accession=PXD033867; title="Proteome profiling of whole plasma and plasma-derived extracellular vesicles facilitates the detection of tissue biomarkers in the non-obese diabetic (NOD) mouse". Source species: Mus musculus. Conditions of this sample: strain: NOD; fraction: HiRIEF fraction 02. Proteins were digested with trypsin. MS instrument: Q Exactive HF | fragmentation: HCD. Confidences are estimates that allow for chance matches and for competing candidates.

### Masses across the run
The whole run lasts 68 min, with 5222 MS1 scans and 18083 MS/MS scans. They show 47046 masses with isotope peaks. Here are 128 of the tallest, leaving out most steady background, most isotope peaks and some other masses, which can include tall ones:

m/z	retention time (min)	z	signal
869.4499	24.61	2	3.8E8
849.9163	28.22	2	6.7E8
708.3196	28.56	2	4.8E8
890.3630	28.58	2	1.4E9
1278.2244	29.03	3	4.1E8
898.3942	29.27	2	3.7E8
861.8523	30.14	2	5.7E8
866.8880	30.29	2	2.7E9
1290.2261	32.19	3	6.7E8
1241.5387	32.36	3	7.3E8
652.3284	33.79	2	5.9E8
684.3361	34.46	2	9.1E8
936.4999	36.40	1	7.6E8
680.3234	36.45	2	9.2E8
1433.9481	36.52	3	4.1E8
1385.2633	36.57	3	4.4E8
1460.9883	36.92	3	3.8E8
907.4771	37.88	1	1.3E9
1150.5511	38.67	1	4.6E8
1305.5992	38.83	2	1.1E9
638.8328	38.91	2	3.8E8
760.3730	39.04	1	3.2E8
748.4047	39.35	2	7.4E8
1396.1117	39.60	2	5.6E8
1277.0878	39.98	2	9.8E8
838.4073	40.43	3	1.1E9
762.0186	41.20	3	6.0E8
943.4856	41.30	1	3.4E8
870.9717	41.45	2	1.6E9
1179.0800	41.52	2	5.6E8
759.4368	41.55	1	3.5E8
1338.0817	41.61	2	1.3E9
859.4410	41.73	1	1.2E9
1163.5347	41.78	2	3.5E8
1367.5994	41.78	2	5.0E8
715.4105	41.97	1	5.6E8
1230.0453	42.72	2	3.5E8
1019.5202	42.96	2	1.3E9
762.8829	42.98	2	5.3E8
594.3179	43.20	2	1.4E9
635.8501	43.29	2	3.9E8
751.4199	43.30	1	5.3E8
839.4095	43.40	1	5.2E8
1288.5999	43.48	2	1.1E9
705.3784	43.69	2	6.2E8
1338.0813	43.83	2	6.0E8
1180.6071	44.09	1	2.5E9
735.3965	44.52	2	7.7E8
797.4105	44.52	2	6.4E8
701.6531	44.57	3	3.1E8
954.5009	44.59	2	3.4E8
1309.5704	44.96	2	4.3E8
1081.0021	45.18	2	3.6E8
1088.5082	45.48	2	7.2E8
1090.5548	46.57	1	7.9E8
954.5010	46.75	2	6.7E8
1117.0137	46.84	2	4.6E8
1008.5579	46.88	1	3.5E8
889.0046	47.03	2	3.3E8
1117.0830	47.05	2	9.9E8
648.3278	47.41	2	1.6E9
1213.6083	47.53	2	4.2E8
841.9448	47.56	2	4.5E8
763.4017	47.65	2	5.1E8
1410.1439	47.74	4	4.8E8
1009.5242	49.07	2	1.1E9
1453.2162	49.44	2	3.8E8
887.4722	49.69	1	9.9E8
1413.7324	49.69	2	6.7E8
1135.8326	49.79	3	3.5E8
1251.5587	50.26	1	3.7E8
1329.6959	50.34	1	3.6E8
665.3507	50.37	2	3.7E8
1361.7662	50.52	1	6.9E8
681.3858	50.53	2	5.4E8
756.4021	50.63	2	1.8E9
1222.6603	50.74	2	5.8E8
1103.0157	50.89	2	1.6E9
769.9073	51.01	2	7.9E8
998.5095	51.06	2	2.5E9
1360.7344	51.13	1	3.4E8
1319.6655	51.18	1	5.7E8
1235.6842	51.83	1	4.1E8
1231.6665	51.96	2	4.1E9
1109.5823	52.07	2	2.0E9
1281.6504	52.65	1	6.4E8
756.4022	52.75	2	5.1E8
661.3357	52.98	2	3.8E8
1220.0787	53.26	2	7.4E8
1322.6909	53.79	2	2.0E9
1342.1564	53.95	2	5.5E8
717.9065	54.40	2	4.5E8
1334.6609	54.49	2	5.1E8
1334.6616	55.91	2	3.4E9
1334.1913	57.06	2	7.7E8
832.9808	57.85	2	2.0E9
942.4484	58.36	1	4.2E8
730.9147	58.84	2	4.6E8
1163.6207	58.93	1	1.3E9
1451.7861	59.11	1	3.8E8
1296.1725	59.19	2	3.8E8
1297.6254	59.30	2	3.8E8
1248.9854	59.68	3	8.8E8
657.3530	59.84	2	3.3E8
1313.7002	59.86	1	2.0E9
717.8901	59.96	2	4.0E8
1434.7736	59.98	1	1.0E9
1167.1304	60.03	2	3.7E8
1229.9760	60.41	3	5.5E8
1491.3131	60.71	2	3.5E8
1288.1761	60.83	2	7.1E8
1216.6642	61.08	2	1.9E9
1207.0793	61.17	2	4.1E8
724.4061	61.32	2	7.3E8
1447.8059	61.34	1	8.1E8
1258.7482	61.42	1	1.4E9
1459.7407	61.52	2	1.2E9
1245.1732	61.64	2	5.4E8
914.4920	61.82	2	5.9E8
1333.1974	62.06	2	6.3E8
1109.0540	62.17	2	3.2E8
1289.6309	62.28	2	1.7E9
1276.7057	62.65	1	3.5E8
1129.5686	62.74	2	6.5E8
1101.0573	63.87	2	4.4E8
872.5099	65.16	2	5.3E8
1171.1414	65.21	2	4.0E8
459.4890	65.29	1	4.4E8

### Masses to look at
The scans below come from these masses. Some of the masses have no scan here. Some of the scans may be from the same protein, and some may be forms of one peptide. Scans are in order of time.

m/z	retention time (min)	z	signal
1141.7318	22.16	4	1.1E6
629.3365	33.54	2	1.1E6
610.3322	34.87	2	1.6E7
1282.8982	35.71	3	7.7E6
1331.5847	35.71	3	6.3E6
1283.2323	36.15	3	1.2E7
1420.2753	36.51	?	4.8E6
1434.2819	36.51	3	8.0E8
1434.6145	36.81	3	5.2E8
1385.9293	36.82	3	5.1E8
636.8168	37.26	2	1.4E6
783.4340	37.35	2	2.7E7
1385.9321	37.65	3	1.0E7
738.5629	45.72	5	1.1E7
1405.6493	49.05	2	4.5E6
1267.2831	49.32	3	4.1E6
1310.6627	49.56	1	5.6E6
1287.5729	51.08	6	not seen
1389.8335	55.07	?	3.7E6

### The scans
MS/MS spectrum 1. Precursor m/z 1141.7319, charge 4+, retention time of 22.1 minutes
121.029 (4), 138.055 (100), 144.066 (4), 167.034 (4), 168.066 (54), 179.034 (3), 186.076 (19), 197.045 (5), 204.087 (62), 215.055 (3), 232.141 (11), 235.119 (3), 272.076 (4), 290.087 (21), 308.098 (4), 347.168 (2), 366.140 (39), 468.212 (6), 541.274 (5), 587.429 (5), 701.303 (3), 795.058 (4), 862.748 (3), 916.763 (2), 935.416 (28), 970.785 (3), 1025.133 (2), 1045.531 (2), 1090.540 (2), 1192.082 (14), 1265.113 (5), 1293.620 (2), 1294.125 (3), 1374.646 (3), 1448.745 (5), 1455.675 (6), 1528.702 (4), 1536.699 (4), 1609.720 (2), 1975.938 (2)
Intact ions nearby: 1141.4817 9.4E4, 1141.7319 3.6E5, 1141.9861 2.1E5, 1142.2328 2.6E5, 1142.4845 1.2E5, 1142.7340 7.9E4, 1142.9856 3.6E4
Peaks accounted for:
138.06,ox HexNAc fragment
204.09,ox HexNAc
168.07,ox HexNAc-2H2O
366.14,ox HexHexNAc
935.42,y8
290.09,ox NeuGc-H2O
186.08,ox HexNAc-H2O
1192.08,Y1++
232.14,y2
468.21,y8++
1455.68,Y4++
541.27,y5
1265.11,Y1+Fuc++
587.43,b1
308.10,ox NeuGc
144.07,ox HexNAc fragment
795.06,Y1+++
1536.70,Y5++
701.30,y6
235.12,int. PH
970.79,Y4+++
1374.65,Y3++
862.75,Y2+++
1294.13,Y2++ iso1
916.76,Y3+++
347.17,y3
1293.62,Y2++
1090.54,Y0++
Call: [+229.1629]-K[+229.1629]PC[+57.0215]N[+2382.8202]ATDPHC[+57.0215]PPDGR selected as M+1, probable, 90%
Protein: Vascular non-inflammatory molecule 3 (Vnn3, Q9QZ25)

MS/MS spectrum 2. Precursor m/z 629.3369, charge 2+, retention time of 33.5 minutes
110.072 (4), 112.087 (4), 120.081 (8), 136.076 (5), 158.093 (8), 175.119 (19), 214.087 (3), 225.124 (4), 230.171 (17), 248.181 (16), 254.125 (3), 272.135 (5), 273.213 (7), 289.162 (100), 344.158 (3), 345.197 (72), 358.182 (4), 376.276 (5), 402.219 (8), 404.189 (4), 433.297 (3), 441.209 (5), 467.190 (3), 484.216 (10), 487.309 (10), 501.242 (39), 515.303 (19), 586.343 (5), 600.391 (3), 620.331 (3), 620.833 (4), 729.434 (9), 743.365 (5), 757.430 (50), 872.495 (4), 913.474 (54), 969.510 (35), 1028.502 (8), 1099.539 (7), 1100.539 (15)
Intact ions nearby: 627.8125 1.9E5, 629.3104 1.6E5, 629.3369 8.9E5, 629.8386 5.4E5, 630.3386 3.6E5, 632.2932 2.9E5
Peaks accounted for:
289.16,y3
345.20,b1
913.47,y9
757.43,b5
501.24,y5
969.51,b7
515.30,b3
175.12,y1
230.17,tag ion
484.22,y5-NH3
487.31,a3
729.43,a5
402.22,b2
158.09,y1-NH3
272.14,y3-NH3
743.37,y7
112.09,Imm-R-NH3
404.19,y4
620.83,precursor-H2O++ iso1
620.33,precursor-H2O++
Call: [+229.1629]-N[+0.9840]GILEPN[+0.9840]GGR, secure, 99%
Protein: Hephaestin (Heph, Q9Z0Z4)

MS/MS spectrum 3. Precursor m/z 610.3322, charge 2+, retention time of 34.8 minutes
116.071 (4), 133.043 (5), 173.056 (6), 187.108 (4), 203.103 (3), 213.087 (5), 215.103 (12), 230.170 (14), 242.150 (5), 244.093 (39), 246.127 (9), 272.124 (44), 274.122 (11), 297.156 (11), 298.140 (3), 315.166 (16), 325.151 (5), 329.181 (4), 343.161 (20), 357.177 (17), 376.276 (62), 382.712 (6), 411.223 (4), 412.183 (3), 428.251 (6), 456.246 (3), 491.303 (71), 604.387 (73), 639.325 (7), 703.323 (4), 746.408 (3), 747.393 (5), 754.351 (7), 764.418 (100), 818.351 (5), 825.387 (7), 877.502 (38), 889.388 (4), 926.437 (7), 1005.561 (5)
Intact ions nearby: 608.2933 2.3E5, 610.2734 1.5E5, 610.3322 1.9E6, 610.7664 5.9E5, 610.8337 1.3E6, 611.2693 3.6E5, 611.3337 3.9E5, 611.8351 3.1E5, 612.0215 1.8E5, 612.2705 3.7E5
Peaks accounted for:
764.42,y4
604.39,y3
491.30,y2
376.28,y1
272.12,b3
244.09,int. DGA
877.50,y5
343.16,b4
357.18,int. DGAL
315.17,a4
230.17,tag ion
215.10,b2
274.12,int. LC[+57.0215]
246.13,int. LC[+57.0215]-CO
428.25,a5
173.06,int. DG
382.71,y4++
133.04,Imm-C(cam)
1005.56,y7
325.15,b4-H2O
242.15,int. GAL
747.39,y4-NH3
187.11,a2
746.41,y4-H2O
456.25,b5
Call: VDGALC[+57.0215]LDK[+229.1629], secure, 99%
Protein: Hemopexin (Hpx, Q91X72)

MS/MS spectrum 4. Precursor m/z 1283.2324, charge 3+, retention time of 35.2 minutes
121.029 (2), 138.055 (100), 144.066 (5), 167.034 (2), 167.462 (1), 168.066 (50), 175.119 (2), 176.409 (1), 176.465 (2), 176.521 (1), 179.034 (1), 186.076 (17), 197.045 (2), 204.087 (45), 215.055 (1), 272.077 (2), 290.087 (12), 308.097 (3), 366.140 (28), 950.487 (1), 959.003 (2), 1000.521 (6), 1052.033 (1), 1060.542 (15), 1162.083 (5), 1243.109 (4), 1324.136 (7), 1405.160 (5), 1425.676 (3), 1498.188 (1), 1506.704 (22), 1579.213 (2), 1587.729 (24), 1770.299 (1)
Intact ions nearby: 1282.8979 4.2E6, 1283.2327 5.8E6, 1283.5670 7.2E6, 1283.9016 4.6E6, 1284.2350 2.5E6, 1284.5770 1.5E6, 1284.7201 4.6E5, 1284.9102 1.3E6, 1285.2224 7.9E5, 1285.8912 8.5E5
Peaks accounted for: none made
Call: not identified

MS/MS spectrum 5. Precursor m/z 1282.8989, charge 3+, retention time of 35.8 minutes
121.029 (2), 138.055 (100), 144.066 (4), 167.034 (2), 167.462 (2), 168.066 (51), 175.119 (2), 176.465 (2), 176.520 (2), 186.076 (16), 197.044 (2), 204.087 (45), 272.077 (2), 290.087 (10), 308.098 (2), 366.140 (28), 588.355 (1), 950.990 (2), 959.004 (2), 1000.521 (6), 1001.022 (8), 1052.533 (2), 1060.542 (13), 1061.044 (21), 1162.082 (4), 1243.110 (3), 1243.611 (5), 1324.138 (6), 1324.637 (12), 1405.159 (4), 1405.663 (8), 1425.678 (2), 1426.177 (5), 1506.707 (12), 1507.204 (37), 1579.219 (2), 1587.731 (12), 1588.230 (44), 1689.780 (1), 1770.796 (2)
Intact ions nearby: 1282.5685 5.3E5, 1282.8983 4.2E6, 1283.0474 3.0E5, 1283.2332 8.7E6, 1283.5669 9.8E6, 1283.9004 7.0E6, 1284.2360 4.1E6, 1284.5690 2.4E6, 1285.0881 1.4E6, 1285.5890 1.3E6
Peaks accounted for: none made
Call: no peptide assigned

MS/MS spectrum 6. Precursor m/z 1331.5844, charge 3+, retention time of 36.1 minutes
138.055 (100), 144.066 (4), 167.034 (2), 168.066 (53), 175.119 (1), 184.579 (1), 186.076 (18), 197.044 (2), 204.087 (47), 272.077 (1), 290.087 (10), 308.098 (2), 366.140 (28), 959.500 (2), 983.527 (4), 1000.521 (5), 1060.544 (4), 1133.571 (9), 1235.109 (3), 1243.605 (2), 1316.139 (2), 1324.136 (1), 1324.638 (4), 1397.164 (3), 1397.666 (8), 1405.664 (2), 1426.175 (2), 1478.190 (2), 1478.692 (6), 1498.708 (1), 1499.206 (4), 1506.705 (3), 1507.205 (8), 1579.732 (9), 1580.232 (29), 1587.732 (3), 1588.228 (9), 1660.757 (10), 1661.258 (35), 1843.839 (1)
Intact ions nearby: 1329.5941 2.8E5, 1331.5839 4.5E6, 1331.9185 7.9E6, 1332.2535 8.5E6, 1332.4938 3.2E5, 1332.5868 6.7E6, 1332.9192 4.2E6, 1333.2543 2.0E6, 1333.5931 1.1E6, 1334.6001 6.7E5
Peaks accounted for: none made
Call: unidentified

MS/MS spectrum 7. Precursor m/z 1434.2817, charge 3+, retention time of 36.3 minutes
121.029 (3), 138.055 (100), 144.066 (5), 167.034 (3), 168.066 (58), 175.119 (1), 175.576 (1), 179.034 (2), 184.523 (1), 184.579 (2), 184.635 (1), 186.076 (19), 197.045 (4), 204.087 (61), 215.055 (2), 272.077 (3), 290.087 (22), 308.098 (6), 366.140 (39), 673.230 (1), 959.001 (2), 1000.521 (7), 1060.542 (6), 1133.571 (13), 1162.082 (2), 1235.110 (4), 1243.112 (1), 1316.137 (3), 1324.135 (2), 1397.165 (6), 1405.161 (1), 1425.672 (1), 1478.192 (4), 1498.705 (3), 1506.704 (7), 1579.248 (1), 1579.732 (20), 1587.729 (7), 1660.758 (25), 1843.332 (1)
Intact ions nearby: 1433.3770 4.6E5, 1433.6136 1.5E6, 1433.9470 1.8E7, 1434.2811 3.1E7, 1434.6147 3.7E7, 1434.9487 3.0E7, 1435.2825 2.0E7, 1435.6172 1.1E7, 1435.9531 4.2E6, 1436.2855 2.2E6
Peaks accounted for: none made
Call: unknown

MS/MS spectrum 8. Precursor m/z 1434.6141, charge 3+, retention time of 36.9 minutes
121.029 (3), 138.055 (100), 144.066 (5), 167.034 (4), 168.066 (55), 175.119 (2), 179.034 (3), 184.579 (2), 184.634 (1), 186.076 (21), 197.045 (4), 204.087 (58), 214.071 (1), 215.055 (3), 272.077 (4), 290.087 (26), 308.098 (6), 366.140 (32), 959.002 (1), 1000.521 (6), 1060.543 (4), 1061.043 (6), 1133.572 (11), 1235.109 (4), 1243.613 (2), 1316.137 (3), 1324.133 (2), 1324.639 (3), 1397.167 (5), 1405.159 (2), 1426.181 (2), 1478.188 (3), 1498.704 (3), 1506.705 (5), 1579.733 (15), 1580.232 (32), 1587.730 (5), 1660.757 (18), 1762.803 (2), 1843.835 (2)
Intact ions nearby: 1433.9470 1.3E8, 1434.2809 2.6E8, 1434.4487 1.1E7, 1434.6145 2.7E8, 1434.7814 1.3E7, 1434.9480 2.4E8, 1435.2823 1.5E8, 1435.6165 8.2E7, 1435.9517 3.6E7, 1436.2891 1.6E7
Peaks accounted for: none made
Call: no confident match

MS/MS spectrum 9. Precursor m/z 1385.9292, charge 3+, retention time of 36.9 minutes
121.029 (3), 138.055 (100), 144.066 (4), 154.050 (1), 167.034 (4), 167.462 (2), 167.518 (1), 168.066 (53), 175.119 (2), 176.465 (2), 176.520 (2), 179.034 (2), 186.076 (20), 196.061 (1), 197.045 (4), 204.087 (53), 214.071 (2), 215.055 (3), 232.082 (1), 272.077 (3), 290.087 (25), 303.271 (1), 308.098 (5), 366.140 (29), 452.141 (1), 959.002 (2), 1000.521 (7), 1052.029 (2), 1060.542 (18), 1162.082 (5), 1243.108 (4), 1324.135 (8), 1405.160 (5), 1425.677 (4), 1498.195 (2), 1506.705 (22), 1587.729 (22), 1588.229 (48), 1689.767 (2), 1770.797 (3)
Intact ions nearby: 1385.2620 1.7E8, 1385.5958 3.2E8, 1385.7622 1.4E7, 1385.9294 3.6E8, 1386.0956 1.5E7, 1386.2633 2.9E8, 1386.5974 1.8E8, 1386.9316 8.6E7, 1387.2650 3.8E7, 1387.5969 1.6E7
Peaks accounted for: none made
Call: not identified

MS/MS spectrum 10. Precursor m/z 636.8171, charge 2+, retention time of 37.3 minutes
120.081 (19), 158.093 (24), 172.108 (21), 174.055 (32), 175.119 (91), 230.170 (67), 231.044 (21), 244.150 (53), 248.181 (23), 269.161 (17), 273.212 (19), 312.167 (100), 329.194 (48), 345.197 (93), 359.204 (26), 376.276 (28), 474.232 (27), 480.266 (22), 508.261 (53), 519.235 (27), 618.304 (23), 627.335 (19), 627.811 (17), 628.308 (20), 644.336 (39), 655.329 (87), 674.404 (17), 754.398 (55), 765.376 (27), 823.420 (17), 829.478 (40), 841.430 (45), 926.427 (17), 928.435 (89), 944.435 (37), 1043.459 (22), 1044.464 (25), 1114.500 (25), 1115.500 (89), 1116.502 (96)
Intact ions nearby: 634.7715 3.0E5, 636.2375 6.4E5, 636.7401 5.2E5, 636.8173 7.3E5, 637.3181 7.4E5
Peaks accounted for:
312.17,y3-NH3
345.20,b1
175.12,y1
928.44,y8
655.33,b3
230.17,tag ion
754.40,b4
508.26,b2
329.19,y3
841.43,b5
944.44,b6
765.38,y7
519.24,y5
158.09,y1-NH3
618.30,y6
480.27,a2
628.31,precursor-NH3++
120.08,Imm-F
627.34,a3
823.42,b5-H2O
627.81,precursor-H2O++
926.43,b6-H2O
Call: [+229.1629]-DYFVSCPGR, secure, 99%
Protein: Hemopexin (Hpx, Q91X72)

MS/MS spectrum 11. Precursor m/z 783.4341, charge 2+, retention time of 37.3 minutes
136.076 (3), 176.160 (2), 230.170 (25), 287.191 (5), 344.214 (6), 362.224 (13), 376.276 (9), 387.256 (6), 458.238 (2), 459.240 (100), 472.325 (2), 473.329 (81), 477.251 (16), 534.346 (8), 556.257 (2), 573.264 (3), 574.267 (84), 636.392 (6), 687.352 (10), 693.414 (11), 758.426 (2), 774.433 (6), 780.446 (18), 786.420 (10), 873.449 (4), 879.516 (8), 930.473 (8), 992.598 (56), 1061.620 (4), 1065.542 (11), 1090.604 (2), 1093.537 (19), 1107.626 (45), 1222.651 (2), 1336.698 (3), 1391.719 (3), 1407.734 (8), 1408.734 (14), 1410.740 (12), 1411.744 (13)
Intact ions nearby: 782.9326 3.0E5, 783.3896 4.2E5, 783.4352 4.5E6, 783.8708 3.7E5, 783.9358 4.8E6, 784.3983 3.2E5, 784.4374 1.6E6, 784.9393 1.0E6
Peaks accounted for:
459.24,b3
574.27,b4
473.33,y2
992.60,y7
1107.63,y8
230.17,tag ion
1093.54,b9
780.45,y5
693.41,y4
1065.54,a9
687.35,b5
786.42,b6
376.28,y1
879.52,y6
930.47,b8
636.39,y3
344.21,b2
774.43,precursor-H2O++
287.19,b1
873.45,b7
136.08,Imm-Y
1090.60,y8-NH3
556.26,b4-H2O
758.43,a6
1222.65,y9
Call: [+229.1629]-GGN[+0.9840]N[+0.9840]LVSGYPK[+229.1629], secure, 99%
Protein: Hemopexin (Hpx, Q91X72)

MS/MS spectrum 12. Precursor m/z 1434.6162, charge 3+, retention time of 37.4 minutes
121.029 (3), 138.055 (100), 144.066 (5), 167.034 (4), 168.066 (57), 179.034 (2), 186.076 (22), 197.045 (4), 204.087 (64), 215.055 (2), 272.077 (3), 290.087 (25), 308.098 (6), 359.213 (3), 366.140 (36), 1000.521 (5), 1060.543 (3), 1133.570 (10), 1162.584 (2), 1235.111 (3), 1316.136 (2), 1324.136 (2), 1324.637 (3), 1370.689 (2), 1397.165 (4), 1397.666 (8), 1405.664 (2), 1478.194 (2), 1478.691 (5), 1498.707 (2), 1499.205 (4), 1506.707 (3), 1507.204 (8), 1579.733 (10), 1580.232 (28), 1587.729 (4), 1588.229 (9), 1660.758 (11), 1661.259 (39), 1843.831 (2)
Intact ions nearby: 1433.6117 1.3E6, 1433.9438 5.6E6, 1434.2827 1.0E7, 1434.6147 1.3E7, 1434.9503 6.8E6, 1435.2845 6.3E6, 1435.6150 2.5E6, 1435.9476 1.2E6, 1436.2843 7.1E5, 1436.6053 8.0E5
Peaks accounted for: none made
Call: no peptide assigned

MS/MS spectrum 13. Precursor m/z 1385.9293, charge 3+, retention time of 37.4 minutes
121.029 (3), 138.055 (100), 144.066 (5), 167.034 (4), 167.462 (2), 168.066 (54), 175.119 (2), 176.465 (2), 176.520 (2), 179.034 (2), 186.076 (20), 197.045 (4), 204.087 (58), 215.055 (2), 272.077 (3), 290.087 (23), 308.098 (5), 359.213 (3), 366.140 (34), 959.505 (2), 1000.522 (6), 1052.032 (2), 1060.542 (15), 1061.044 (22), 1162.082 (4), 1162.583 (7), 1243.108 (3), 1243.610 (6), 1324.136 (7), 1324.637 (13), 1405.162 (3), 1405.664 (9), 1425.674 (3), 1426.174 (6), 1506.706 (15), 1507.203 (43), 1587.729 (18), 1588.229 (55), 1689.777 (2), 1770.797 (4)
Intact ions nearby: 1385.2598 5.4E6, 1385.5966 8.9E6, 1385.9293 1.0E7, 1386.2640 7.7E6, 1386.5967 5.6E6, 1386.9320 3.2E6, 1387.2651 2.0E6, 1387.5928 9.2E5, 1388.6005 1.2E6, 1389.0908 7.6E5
Peaks accounted for: none made
Call: no reliable match

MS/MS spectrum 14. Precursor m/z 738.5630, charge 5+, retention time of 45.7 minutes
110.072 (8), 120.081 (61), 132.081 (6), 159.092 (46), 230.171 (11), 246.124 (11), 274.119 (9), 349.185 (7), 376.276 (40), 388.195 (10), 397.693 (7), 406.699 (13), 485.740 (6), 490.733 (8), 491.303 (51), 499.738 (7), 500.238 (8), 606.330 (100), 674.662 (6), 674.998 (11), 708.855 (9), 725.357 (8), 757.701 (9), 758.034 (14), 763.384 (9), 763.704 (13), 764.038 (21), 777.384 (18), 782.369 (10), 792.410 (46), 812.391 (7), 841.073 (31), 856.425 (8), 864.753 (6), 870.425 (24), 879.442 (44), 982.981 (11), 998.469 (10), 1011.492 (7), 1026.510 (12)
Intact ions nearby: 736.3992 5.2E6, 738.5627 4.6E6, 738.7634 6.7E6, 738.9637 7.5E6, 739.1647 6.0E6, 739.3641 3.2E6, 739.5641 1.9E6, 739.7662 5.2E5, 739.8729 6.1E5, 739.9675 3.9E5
Peaks accounted for:
606.33,y3
120.08,Imm-F
491.30,y2
792.41,y4
159.09,Imm-W
879.44,y5
376.28,y1
841.07,b20+++
870.43,b12++
777.38,b11++
406.70,b5++
1026.51,y6
675.00,b15+++ iso1
982.98,b14++
230.17,tag ion
246.12,int. SW-CO
998.47,b6
388.20,y4-NH3++
708.86,b10++
274.12,int. SW
490.73,b6-H2O++
725.36,b4
110.07,Imm-H
500.24,int. PSTVD
499.74,b6++
1011.49,b15++
812.39,b5
397.69,b5-H2O++
674.66,b15+++
864.75,b21+++
Call: [+229.1629]-DGWHSWPIAHHWPQGPSTVDAAFSWDDK[+229.1629], secure, 99%
Protein: Hemopexin (Hpx, Q91X72)

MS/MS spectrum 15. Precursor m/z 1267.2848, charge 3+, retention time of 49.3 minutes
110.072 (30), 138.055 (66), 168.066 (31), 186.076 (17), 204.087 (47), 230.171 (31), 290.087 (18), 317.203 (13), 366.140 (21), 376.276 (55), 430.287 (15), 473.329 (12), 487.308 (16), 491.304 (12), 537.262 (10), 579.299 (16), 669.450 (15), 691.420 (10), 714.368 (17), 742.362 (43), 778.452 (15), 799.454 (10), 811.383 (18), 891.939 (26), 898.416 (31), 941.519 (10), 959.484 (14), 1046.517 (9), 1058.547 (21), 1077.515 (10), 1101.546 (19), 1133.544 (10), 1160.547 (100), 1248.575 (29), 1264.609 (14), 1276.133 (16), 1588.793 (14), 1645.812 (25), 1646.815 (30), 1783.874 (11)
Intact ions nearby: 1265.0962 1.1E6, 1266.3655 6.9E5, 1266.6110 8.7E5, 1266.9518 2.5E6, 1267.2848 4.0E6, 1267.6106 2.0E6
Peaks accounted for:
376.28,y1
230.17,tag ion
1646.82,y12 iso1
110.07,Imm-H
1248.58,b10
891.94,y13++
1645.81,y12
1101.55,y7
487.31,b3
778.45,y5
430.29,b2
1588.79,y11
959.48,b7
1264.61,y8
317.20,b1
491.30,y2
941.52,y6
1133.54,b9
799.45,b6
691.42,y4
1046.52,b8
Call: [+229.1629]-SLGPNTC[+57.0215]SSN[+0.9840]GSSLYFIHGPNLYC[+57.0215]YSSIDK[+229.1629] selected as M+2, probable, 90%
Protein: Hemopexin (Hpx, Q91X72)

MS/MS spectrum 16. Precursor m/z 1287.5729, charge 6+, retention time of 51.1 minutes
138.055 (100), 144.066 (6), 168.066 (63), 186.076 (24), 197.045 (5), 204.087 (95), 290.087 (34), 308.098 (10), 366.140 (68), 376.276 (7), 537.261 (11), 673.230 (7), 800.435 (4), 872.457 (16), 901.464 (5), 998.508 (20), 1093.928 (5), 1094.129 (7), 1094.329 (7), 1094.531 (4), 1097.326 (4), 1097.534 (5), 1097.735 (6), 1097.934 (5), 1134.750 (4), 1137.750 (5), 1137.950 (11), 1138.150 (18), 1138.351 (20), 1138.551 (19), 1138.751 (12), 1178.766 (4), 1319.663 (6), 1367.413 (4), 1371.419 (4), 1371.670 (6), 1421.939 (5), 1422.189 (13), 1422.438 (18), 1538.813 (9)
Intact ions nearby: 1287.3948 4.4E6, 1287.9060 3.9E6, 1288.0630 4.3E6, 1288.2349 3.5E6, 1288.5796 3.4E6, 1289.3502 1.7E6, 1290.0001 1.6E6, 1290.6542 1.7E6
Peaks accounted for: none made
Call: no reliable match

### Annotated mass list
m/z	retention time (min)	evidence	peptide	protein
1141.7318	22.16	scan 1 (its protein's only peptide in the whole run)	[+229.1629]-K[+229.1629]PC[+57.0215]N[+2382.8202]ATDPHC[+57.0215]PPDGR selected as M+1	Vnn3 (rests on one peptide)
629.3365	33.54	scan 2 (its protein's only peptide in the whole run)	[+229.1629]-N[+0.9840]GILEPN[+0.9840]GGR	Heph (rests on one peptide)
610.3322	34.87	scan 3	VDGALC[+57.0215]LDK[+229.1629]	Hpx
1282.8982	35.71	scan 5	unknown	-
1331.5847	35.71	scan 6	unknown	-
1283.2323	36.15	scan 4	unknown	-
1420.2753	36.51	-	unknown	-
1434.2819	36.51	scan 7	unknown	-
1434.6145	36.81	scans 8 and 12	unknown	-
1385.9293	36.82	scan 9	unknown	-
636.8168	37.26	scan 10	[+229.1629]-DYFVSCPGR	Hpx
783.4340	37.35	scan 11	[+229.1629]-GGN[+0.9840]N[+0.9840]LVSGYPK[+229.1629]	Hpx
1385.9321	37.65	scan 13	unknown	-
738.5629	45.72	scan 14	[+229.1629]-DGWHSWPIAHHWPQGPSTVDAAFSWDDK[+229.1629]	Hpx
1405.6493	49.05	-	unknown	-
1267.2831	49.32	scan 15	[+229.1629]-SLGPNTC[+57.0215]SSN[+0.9840]GSSLYFIHGPNLYC[+57.0215]YSSIDK[+229.1629] selected as M+2	Hpx
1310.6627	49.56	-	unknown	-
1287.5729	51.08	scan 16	unknown	-
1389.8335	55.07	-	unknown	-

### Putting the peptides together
- Scans 3, 10, 11, 14 and 15: 5 peptides of Hemopexin (Hpx, Q91X72). These scans cover residues 225-233, 288-315, 331-341 and 401-439 of its 460 residues.